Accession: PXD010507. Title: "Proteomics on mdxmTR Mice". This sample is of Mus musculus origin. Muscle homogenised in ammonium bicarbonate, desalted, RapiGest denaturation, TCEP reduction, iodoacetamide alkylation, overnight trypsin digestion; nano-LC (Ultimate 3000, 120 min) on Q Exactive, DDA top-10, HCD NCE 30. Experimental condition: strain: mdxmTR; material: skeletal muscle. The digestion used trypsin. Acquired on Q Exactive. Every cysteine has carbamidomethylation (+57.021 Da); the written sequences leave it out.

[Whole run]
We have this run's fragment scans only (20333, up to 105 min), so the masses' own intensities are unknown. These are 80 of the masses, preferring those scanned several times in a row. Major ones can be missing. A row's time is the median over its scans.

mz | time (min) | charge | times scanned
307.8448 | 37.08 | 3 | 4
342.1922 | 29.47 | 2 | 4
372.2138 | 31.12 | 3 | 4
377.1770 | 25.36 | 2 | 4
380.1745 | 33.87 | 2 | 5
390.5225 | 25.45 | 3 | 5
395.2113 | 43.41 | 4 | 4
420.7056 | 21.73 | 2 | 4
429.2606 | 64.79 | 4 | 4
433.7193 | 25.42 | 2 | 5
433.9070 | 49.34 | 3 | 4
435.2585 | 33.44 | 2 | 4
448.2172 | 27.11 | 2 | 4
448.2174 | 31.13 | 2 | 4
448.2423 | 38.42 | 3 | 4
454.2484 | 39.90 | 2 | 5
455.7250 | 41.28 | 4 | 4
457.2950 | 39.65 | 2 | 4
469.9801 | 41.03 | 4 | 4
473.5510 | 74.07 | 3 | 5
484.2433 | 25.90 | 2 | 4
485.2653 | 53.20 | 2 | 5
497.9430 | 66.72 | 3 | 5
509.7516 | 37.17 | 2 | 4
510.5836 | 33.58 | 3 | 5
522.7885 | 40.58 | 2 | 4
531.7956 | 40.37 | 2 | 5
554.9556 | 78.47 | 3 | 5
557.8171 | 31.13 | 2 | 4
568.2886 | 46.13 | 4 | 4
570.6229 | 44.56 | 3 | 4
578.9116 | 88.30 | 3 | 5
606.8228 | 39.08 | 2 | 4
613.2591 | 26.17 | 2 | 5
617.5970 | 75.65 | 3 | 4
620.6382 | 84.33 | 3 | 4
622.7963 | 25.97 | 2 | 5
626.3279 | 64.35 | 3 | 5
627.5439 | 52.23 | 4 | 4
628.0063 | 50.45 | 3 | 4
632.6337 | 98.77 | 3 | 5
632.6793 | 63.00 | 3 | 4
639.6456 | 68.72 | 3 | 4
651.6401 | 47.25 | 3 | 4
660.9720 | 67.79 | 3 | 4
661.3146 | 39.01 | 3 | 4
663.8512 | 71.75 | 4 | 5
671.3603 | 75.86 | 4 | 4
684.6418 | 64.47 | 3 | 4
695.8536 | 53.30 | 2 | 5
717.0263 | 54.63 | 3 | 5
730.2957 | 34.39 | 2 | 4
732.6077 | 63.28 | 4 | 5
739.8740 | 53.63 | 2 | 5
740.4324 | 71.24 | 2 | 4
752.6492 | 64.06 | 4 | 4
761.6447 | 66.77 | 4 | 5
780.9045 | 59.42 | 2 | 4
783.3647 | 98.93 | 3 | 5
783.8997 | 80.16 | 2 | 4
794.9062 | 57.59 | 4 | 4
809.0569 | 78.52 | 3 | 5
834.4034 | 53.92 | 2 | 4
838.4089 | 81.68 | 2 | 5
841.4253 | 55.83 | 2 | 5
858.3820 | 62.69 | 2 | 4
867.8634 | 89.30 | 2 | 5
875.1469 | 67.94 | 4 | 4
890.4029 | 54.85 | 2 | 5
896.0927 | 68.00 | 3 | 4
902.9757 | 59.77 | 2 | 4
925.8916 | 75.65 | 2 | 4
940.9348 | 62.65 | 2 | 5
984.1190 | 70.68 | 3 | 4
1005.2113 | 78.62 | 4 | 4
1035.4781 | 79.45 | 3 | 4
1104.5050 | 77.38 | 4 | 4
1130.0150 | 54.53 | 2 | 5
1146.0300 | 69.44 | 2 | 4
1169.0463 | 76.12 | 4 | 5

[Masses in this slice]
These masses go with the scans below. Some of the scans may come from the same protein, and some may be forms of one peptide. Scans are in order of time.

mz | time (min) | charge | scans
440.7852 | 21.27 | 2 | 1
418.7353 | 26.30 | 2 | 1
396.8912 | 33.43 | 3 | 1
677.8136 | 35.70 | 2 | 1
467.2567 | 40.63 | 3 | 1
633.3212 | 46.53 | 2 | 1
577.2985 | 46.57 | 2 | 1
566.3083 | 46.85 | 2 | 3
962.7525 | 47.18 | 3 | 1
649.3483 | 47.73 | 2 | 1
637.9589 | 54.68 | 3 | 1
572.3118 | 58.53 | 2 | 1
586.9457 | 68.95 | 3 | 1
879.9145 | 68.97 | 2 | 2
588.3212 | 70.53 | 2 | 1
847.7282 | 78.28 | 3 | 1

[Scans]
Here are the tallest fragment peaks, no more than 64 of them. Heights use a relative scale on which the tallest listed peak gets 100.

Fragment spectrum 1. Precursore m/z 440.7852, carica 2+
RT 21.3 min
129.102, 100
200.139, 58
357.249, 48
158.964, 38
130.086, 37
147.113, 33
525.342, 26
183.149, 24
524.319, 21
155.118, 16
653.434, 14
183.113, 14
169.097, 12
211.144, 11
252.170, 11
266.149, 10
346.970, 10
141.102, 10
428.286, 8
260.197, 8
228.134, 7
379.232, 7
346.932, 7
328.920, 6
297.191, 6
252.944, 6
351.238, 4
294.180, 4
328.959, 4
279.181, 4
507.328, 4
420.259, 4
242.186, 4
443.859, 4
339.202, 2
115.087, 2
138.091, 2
Ions assigned: 147.113 -> y1, 260.197 -> y2, 357.249 -> y3, 428.286 -> y4, 525.342 -> y5, 653.434 -> y6, 228.134 -> b2, 524.319 -> b5, 129.102 -> y1-H2O, 130.086 -> y1-NH3, 242.186 -> y2-H2O, 339.202 -> b3-NH3, 200.139 -> a2, 141.102 -> internal PA-CO, 169.097 -> internal PA, 183.149 -> internal PI-CO, 211.144 -> internal PI, 266.149 -> internal PAP, 297.191 -> internal KPA, 379.232 -> internal PAPI
Match: NLKPAPIK, 0.99
From: Pregnancy zone protein (Pzp, Q61838)

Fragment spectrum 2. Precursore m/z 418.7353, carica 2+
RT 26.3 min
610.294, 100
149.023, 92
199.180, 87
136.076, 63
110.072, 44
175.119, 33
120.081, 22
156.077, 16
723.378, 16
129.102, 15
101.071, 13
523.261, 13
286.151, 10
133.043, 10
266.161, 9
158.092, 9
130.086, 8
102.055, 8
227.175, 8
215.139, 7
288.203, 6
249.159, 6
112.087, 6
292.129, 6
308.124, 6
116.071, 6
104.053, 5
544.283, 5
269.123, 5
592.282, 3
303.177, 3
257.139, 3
Ions assigned: 175.119 -> y1, 303.177 -> y2, 523.261 -> y4, 610.294 -> y5, 723.378 -> y6, 227.175 -> b2, 158.092 -> y1-NH3, 286.151 -> y2-NH3, 592.282 -> y5-H2O, 199.180 -> a2, 292.129 -> internal YQ, 308.124 -> internal SGY, 101.071 -> immonium Q, 112.087 -> immonium R-NH3, 136.076 -> immonium Y
Match: LISGYQR, 0.99
From: Pregnancy zone protein (Pzp, Q61838)

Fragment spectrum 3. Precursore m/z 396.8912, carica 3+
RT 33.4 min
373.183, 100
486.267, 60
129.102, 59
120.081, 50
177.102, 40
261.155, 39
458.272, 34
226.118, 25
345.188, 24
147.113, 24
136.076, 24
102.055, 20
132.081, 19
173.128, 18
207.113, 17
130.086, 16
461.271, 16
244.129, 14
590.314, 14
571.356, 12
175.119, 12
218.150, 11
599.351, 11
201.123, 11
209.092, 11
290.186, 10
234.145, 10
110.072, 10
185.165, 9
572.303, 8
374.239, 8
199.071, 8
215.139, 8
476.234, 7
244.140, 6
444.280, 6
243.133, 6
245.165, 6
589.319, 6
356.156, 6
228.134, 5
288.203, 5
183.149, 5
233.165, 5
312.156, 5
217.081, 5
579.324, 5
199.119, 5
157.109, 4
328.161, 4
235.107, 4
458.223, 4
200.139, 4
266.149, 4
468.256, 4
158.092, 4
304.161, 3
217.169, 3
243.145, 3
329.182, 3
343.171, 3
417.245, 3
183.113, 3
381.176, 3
Ions assigned: 147.113 -> y1, 261.155 -> y2, 374.239 -> y3, 461.271 -> y4, 590.314 -> y5, 244.140 -> b2, 373.183 -> b3, 486.267 -> b4, 599.351 -> b5, 129.102 -> y1-H2O, 130.086 -> y1-NH3, 243.145 -> y2-H2O, 244.129 -> y2-NH3, 572.303 -> y5-H2O, 356.156 -> b3-NH3, 468.256 -> b4-H2O, 345.188 -> a3, 458.272 -> a4, 571.356 -> a5, 102.055 -> immonium E
Match: RSELLESLNK, 0.99
From: Pregnancy zone protein (Pzp, Q61838)

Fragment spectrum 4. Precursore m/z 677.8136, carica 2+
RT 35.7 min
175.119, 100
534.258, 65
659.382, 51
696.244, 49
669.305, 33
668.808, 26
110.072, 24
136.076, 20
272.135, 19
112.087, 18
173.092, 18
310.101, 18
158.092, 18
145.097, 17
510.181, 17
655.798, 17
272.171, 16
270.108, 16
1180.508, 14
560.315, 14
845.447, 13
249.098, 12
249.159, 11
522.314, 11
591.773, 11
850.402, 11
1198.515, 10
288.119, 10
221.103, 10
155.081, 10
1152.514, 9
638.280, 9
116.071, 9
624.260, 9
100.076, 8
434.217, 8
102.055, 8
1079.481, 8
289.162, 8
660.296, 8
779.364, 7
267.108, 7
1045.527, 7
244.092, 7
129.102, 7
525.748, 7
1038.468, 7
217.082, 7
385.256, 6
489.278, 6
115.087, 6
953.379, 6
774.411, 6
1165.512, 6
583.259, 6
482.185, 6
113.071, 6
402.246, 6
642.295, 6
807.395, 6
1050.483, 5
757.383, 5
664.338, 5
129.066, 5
Ions assigned: 175.119 -> y1, 289.162 -> y2, 402.246 -> y3, 489.278 -> y4, 560.315 -> y5, 659.382 -> y6, 774.411 -> y7, 845.447 -> y8, 1045.527 -> y10, 591.773 -> y11^2, 642.295 -> y12^2, 173.092 -> b2, 310.101 -> b3, 510.181 -> b5, 696.244 -> b7, 953.379 -> b10, 1180.508 -> b12, 158.092 -> y1-NH3, 272.135 -> y2-NH3, 757.383 -> y7-NH3, 1165.512 -> y11-NH3, 583.259 -> y11-NH3^2, 155.081 -> b2-H2O, 145.097 -> a2, 482.185 -> a5, 1152.514 -> a12, 668.808 -> parent-H2O^2, 669.305 -> parent-NH3^2, 102.055 -> immonium E, 112.087 -> immonium R-NH3
Match: ATDAEADVASLNR plus a sodium ion in place of a proton (+21.982 Da), site not determined, 0.90
From: Tropomyosin alpha-1 chain (Tpm1, P58771) (or a close relative)

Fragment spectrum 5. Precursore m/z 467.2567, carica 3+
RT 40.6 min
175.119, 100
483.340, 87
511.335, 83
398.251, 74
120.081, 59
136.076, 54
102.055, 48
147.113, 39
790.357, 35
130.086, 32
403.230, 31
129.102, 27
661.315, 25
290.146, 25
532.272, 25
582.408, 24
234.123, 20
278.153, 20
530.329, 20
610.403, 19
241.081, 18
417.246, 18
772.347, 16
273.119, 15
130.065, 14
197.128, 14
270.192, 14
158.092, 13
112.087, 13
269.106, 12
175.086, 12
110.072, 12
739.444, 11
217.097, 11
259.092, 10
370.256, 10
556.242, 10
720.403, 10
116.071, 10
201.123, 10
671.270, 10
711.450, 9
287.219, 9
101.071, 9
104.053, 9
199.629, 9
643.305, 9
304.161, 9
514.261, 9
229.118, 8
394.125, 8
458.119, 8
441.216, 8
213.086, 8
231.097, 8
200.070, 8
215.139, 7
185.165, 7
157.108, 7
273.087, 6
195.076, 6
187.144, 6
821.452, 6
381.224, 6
Ions assigned: 175.119 -> y1, 290.146 -> y2, 403.230 -> y3, 532.272 -> y4, 661.315 -> y5, 790.357 -> y6, 270.192 -> b2, 398.251 -> b3, 199.629 -> b3^2, 511.335 -> b4, 610.403 -> b5, 739.444 -> b6, 157.108 -> y1-H2O, 158.092 -> y1-NH3, 273.119 -> y2-NH3, 514.261 -> y4-H2O, 643.305 -> y5-H2O, 772.347 -> y6-H2O, 381.224 -> b3-NH3, 370.256 -> a3, 483.340 -> a4, 582.408 -> a5, 711.450 -> a6, 201.123 -> internal VE-CO, 229.118 -> internal VE, 231.097 -> internal EE-CO, 241.081 -> internal EE-H2O, 259.092 -> internal EE, 101.071 -> immonium Q, 102.055 -> immonium E, 112.087 -> immonium R-NH3
Match: RIQLVEEELDR, 0.99
From: Tropomyosin alpha-1 chain (Tpm1, P58771) (or a close relative)

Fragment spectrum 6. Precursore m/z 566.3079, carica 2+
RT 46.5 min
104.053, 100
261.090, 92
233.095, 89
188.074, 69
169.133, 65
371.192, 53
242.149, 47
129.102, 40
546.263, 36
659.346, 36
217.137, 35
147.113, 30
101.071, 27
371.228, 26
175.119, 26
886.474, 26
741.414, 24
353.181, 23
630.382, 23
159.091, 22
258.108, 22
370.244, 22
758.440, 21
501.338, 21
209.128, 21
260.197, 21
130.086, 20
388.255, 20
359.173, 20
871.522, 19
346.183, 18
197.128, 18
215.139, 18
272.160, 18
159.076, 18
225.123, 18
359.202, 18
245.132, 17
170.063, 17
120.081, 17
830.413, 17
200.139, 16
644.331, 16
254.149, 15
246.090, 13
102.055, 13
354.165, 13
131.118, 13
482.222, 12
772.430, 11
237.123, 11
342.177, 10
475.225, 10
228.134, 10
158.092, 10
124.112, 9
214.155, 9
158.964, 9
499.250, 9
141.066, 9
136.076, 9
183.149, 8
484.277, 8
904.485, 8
Ions assigned: 147.113 -> y1, 260.197 -> y2, 388.255 -> y3, 501.338 -> y4, 630.382 -> y5, 758.440 -> y6, 871.522 -> y7, 261.090 -> b2, 129.102 -> y1-H2O, 130.086 -> y1-NH3, 370.244 -> y3-H2O, 371.228 -> y3-NH3, 741.414 -> y6-NH3, 233.095 -> a2, 346.183 -> a3, 353.181 -> internal ELQ-H2O, 371.192 -> internal ELQ, 484.277 -> internal LQEI, 499.250 -> internal QEIQ, 101.071 -> immonium Q, 102.055 -> immonium E, 104.053 -> immonium M
Match: MELQEIQLK, 0.50 / MEIQEIQLK, 0.50
From: Tropomyosin alpha-1 chain (Tpm1, P58771) (or a close relative)

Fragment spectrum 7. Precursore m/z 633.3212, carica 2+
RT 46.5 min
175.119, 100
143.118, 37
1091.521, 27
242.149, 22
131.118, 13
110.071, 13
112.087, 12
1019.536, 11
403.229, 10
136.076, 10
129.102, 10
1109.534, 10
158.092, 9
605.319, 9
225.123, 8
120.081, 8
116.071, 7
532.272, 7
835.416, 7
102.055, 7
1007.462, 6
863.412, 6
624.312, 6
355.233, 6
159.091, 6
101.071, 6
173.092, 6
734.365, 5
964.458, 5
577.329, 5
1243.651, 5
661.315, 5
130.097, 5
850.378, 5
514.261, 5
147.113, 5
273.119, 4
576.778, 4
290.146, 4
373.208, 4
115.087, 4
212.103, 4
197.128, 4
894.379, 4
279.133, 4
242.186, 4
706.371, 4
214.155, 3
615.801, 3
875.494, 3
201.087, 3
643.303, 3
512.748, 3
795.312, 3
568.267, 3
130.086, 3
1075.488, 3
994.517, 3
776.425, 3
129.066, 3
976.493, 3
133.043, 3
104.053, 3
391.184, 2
Against scan 5, this peptide measures about 134.12 Da lighter. The peaks in common include that scan's y1, y2, y3, y4 and y5.
Ions assigned: 175.119 -> y1, 290.146 -> y2, 403.229 -> y3, 532.272 -> y4, 661.315 -> y5, 512.748 -> y8^2, 576.778 -> y9^2, 242.149 -> b2, 355.233 -> b3, 734.365 -> b6, 863.412 -> b7, 976.493 -> b8, 1091.521 -> b9, 158.092 -> y1-NH3, 273.119 -> y2-NH3, 514.261 -> y4-H2O, 643.303 -> y5-H2O, 795.312 -> y6-NH3, 894.379 -> y7-NH3, 1007.462 -> y8-NH3, 568.267 -> y9-NH3^2, 225.123 -> b2-NH3, 214.155 -> a2, 706.371 -> a6, 835.416 -> a7, 624.312 -> parent-H2O^2, 101.071 -> immonium Q, 102.055 -> immonium E, 112.087 -> immonium R-NH3
Match: IQLVEEELDR + a sodium ion in place of a proton (+21.982 Da) (site open), 0.90
From: Tropomyosin alpha-1 chain (Tpm1, P58771) (or a close relative)

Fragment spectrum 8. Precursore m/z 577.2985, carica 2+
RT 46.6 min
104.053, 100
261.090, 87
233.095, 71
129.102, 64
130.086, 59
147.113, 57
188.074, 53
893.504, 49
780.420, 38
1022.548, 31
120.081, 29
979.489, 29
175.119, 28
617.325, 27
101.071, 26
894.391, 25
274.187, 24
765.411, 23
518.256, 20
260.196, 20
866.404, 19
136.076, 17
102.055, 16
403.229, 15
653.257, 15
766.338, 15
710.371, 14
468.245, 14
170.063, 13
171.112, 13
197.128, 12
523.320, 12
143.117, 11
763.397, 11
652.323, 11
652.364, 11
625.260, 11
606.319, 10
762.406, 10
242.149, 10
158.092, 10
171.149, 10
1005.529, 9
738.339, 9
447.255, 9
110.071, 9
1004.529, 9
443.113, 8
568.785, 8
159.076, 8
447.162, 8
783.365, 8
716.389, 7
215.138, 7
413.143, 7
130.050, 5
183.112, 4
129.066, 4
Ions assigned: 147.113 -> y1, 260.196 -> y2, 652.364 -> y5, 780.420 -> y6, 893.504 -> y7, 447.255 -> y7^2, 1022.548 -> y8, 261.090 -> b2, 653.257 -> b5, 766.338 -> b6, 894.391 -> b7, 129.102 -> y1-H2O, 130.086 -> y1-NH3, 762.406 -> y6-H2O, 763.397 -> y6-NH3, 1004.529 -> y8-H2O, 1005.529 -> y8-NH3, 233.095 -> a2, 625.260 -> a5, 866.404 -> a7, 568.785 -> parent-NH3^2, 242.149 -> internal IQ, 101.071 -> immonium Q, 102.055 -> immonium E, 104.053 -> immonium M
Match: MEIQEIQLK with a sodium ion in place of a proton (+21.982 Da); the site is not settled, 0.75 / MELQEIQLK + a sodium ion in place of a proton (+21.982 Da) (site open), 0.15
From: Tropomyosin alpha-1 chain (Tpm1, P58771) (or a close relative)

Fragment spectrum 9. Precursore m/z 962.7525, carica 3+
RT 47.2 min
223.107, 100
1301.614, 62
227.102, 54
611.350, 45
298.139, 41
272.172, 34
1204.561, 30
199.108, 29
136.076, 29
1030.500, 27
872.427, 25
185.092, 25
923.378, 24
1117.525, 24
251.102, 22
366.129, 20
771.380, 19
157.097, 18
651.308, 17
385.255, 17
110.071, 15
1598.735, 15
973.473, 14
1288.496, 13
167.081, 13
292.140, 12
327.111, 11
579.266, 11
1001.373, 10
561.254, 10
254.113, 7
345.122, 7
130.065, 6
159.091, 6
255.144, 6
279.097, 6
Ions assigned: 272.172 -> y2, 385.255 -> y3, 611.350 -> y5, 771.380 -> y6, 872.427 -> y7, 973.473 -> y8, 1030.500 -> y9, 1117.525 -> y10, 1204.561 -> y11, 1301.614 -> y12, 651.308 -> y12^2, 1598.735 -> y15, 251.102 -> b2, 366.129 -> b3, 1001.373 -> b9, 1288.496 -> b11, 255.144 -> y2-NH3, 223.107 -> a2, 157.097 -> internal PS-CO, 167.081 -> internal PS-H2O, 185.092 -> internal PS, 199.108 -> internal TP, 227.102 -> internal PE, 279.097 -> internal YD, 292.140 -> internal PGH, 298.139 -> internal PEA, 327.111 -> internal PSC-H2O, 345.122 -> internal PSC, 579.266 -> internal PGHWT, 110.071 -> immonium H, 136.076 -> immonium Y, 159.091 -> immonium W
Match: SYDPSCPGHWTPEAPSSGTTCPELPR, 0.99
From: Nucleolar protein 3 (Nol3, Q9D1X0)

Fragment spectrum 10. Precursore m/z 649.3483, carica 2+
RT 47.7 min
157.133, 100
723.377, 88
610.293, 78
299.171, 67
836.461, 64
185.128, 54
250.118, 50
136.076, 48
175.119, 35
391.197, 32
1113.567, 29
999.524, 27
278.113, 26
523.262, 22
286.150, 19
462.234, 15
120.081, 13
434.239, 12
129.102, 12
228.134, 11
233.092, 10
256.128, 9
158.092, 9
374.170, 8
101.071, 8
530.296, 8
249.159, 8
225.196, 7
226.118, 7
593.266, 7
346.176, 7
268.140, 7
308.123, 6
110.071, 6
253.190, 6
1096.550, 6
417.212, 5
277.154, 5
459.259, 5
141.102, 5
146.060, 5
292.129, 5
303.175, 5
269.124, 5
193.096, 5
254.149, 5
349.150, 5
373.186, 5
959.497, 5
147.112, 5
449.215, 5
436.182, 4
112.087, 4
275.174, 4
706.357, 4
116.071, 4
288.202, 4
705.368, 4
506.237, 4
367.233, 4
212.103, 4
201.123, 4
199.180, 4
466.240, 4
Relative to scan 2, the neutral mass is about 461.23 Da heavier. Recurring here: scan 2's y1, y2, y4, y5 and y6.
Ions assigned: 175.119 -> y1, 303.175 -> y2, 466.240 -> y3, 523.262 -> y4, 610.293 -> y5, 723.377 -> y6, 836.461 -> y7, 999.524 -> y8, 1113.567 -> y9, 185.128 -> b2, 299.171 -> b3, 462.234 -> b4, 158.092 -> y1-NH3, 286.150 -> y2-NH3, 449.215 -> y3-NH3, 506.237 -> y4-NH3, 593.266 -> y5-NH3, 705.368 -> y6-H2O, 706.357 -> y6-NH3, 1096.550 -> y9-NH3, 157.133 -> a2, 434.239 -> a4, 201.123 -> internal IS, 228.134 -> internal IN, 249.159 -> internal YL-CO, 250.118 -> internal NY-CO, 277.154 -> internal YL, 278.113 -> internal NY, 292.129 -> internal YQ, 308.123 -> internal SGY, 349.150 -> internal GYQ, 391.197 -> internal INY, 436.182 -> internal SGYQ, 101.071 -> immonium Q, 112.087 -> immonium R-NH3, 136.076 -> immonium Y
Match: AINYLISGYQR, 0.99
From: Pregnancy zone protein (Pzp, Q61838)

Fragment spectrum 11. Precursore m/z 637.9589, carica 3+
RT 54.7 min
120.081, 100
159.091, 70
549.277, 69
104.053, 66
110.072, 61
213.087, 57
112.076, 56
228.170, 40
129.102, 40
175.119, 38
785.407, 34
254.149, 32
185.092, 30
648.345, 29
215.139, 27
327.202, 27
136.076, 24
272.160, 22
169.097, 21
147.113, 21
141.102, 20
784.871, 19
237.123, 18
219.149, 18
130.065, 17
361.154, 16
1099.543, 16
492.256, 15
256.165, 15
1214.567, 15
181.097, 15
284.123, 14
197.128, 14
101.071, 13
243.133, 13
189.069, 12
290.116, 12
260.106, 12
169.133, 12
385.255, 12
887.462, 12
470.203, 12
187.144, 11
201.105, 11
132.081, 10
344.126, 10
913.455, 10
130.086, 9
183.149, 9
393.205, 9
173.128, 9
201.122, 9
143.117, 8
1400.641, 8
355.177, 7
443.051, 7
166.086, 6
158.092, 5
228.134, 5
Ions assigned: 175.119 -> y1, 492.256 -> y4, 549.277 -> y5, 648.345 -> y6, 785.407 -> y7, 393.205 -> y7^2, 913.455 -> y8, 1099.543 -> y9, 1214.567 -> y10, 1400.641 -> y11, 784.871 -> y13^2, 344.126 -> b3, 158.092 -> y1-NH3, 201.105 -> a2, 254.149 -> internal VGP, 284.123 -> internal DPA, 355.177 -> internal PAW, 470.203 -> internal DPAW, 101.071 -> immonium Q, 104.053 -> immonium M, 110.072 -> immonium H, 136.076 -> immonium Y, 159.091 -> immonium W
Match: MPDPAWDWQHVGPGYR, 0.99
From: Nucleolar protein 3 (Nol3, Q9D1X0)

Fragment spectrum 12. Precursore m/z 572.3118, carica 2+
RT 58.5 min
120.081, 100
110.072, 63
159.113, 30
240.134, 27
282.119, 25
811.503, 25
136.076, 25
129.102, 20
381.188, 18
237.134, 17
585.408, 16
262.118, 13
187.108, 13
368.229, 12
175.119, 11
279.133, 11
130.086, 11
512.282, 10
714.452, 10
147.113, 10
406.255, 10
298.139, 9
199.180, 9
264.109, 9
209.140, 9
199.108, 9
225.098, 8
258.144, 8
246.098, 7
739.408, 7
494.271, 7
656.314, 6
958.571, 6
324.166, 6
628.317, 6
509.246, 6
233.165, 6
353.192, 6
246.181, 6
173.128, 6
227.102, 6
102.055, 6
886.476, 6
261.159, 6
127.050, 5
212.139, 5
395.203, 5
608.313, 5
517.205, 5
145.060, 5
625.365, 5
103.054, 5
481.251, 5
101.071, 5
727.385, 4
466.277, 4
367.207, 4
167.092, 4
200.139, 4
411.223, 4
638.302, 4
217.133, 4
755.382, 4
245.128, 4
Ions assigned: 368.229 -> y3, 512.282 -> y5, 625.365 -> y6, 739.408 -> y7, 886.476 -> y8, 145.060 -> b2, 258.144 -> b3, 494.271 -> y5-H2O, 127.050 -> b2-H2O, 240.134 -> b3-H2O, 264.109 -> internal GSH-H2O, 282.119 -> internal GSH, 324.166 -> internal SHV, 381.188 -> internal GSHV, 395.203 -> internal LGSH, 110.072 -> immonium H, 120.081 -> immonium F
Match: GSIFNLGSHVL, 0.99
From: Pregnancy zone protein (Pzp, Q61838)

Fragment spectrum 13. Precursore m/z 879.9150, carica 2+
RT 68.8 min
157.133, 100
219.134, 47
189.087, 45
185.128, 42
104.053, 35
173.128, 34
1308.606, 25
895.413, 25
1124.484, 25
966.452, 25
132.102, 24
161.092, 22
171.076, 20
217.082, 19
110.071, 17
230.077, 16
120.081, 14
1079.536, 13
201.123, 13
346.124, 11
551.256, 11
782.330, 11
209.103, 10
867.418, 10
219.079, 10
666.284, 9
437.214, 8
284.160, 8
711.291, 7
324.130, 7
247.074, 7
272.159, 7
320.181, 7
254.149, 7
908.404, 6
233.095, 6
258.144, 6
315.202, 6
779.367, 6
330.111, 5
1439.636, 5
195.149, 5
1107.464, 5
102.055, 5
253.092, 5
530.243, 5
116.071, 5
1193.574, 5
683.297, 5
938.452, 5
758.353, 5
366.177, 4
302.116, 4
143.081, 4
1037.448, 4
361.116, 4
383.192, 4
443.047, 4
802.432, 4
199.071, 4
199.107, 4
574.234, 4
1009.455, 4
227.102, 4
Ions assigned: 132.102 -> y1, 219.134 -> y2, 320.181 -> y3, 185.128 -> b2, 272.159 -> b3, 530.243 -> b5, 758.353 -> b7, 895.413 -> b8, 966.452 -> b9, 1079.536 -> b10, 1193.574 -> b11, 1308.606 -> b12, 1439.636 -> b13, 201.123 -> y2-H2O, 254.149 -> b3-H2O, 383.192 -> b4-H2O, 157.133 -> a2, 867.418 -> a8, 938.452 -> a9, 161.092 -> internal TS-CO, 171.076 -> internal TS-H2O, 189.087 -> internal TS, 199.071 -> internal SE-H2O, 209.103 -> internal HA, 217.082 -> internal SE, 219.079 -> internal DM-CO, 230.077 -> internal ND, 233.095 -> internal MT, 247.074 -> internal DM, 253.092 -> internal DH, 324.130 -> internal DHA, 346.124 -> internal SEE, 361.116 -> internal NDM, 366.177 -> internal LDH, 437.214 -> internal LDHA, 102.055 -> immonium E, 104.053 -> immonium M, 110.071 -> immonium H
Match: AISEELDHALNDMTSI, 0.99
From: Tropomyosin alpha-1 chain (Tpm1, P58771)

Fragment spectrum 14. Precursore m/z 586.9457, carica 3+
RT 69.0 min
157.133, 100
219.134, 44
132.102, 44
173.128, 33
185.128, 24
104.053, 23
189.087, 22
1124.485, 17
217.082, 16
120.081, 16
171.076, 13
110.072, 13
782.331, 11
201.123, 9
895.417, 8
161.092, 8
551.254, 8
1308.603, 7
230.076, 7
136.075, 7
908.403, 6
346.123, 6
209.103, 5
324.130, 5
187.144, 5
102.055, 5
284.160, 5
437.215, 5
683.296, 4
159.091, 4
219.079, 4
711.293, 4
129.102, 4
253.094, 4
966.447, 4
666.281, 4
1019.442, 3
Same neutral mass as scan 13, at another charge and at about the same time. The peaks in common include scan 13's b2, b8, b9, b12, y1 and y2.
Ions assigned: 132.102 -> y1, 219.134 -> y2, 185.128 -> b2, 895.417 -> b8, 966.447 -> b9, 1308.603 -> b12, 201.123 -> y2-H2O, 157.133 -> a2, 161.092 -> internal TS-CO, 171.076 -> internal TS-H2O, 189.087 -> internal TS, 209.103 -> internal HA, 217.082 -> internal SE, 230.076 -> internal ND, 253.094 -> internal DH, 324.130 -> internal DHA, 346.123 -> internal SEE, 437.215 -> internal LDHA, 102.055 -> immonium E, 104.053 -> immonium M, 110.072 -> immonium H
Match: AISEELDHALNDMTSI, 0.90
From: Tropomyosin alpha-1 chain (Tpm1, P58771)

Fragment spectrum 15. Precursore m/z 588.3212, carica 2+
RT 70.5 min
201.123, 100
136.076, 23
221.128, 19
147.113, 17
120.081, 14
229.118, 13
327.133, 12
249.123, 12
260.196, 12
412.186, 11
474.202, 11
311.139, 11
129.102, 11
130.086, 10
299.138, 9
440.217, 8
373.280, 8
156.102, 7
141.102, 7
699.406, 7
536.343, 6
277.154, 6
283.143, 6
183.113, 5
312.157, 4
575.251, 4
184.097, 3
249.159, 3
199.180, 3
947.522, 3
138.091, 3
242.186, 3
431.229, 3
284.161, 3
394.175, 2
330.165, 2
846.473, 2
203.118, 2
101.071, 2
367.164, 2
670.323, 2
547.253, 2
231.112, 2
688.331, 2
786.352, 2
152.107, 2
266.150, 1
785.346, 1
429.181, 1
Ions assigned: 147.113 -> y1, 260.196 -> y2, 373.280 -> y3, 536.343 -> y4, 699.406 -> y5, 846.473 -> y6, 947.522 -> y7, 229.118 -> b2, 330.165 -> b3, 129.102 -> y1-H2O, 130.086 -> y1-NH3, 242.186 -> y2-H2O, 312.157 -> b3-H2O, 785.346 -> b6-H2O, 201.123 -> a2, 221.128 -> internal TF-CO, 231.112 -> internal TF-H2O, 249.123 -> internal TF, 249.159 -> internal YL-CO, 277.154 -> internal YL, 283.143 -> internal FY-CO, 299.138 -> internal YY-CO, 311.139 -> internal FY, 327.133 -> internal YY, 394.175 -> internal TFY-H2O, 412.186 -> internal TFY, 440.217 -> internal YYL, 474.202 -> internal FYY, 575.251 -> internal TFYY, 120.081 -> immonium F, 136.076 -> immonium Y
Match: DLTFYYLIK, 0.99
From: Pregnancy zone protein (Pzp, Q61838)

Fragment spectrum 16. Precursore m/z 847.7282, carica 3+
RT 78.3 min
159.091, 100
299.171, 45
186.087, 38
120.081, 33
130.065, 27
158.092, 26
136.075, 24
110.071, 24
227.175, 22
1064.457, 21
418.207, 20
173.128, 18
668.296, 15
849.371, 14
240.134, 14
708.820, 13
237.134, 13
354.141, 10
Ions assigned: 418.207 -> y3, 849.371 -> y7, 1064.457 -> y9, 186.087 -> b2, 299.171 -> b3, 158.092 -> a2, 237.134 -> internal HV, 354.141 -> internal ESH, 110.071 -> immonium H, 120.081 -> immonium F, 136.075 -> immonium Y, 159.091 -> immonium W
Match: NALFCLETAWASISQSQESHVY, 0.60
From: Pregnancy zone protein (Pzp, Q61838), if the peptide is right

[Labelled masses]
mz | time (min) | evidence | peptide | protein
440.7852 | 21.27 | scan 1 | NLKPAPIK | Pzp
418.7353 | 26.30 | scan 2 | LISGYQR | Pzp
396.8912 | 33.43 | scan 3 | RSELLESLNK | Pzp
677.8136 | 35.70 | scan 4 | ATDAEADVASLNR with a sodium ion in place of a proton (+21.982 Da); the site is not settled | Tpm1 (or a close relative)
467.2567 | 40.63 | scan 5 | RIQLVEEELDR | Tpm1 (or a close relative)
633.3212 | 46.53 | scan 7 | IQLVEEELDR with a sodium ion in place of a proton (+21.982 Da) (unlocalised) | Tpm1 (or a close relative)
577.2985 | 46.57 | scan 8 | MEIQEIQLK + a sodium ion in place of a proton (+21.982 Da) (site open) (I or L uncertain) | Tpm1 (or a close relative)
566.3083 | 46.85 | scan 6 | MELQEIQLK (I or L uncertain) | Tpm1 (or a close relative)
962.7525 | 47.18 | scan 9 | SYDPSCPGHWTPEAPSSGTTCPELPR | Nol3
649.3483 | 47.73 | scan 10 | AINYLISGYQR | Pzp
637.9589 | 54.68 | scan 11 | MPDPAWDWQHVGPGYR | Nol3
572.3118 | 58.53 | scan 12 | GSIFNLGSHVL | Pzp
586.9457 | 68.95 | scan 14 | AISEELDHALNDMTSI | Tpm1
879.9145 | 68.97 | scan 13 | AISEELDHALNDMTSI | Tpm1
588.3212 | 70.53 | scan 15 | DLTFYYLIK | Pzp
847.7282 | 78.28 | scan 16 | NALFCLETAWASISQSQESHVY (uncertain) | Pzp, if the peptide is right

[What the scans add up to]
- Scans 1, 2, 3, 10, 12 and 15: 6 peptides of Pregnancy zone protein (Pzp, Q61838). These scans cover residues 491-499, 502-512, 1016-1026, 1175-1184 and 1460-1467 of its 1495 residues. Scan 16 may belong here too.
- Scans 4, 5, 6, 7, 8, 13 and 14: 6 peptides of Tropomyosin alpha-1 chain (Tpm1, P58771). These scans cover residues 78-101, 141-149 and 269-284 of its 284 residues. 5 of the peptides could also come from a close relative.
- Scans 9 and 11: 2 peptides of Nucleolar protein 3 (Nol3, Q9D1X0). These scans cover residues 86-101 and 104-129 of its 220 residues.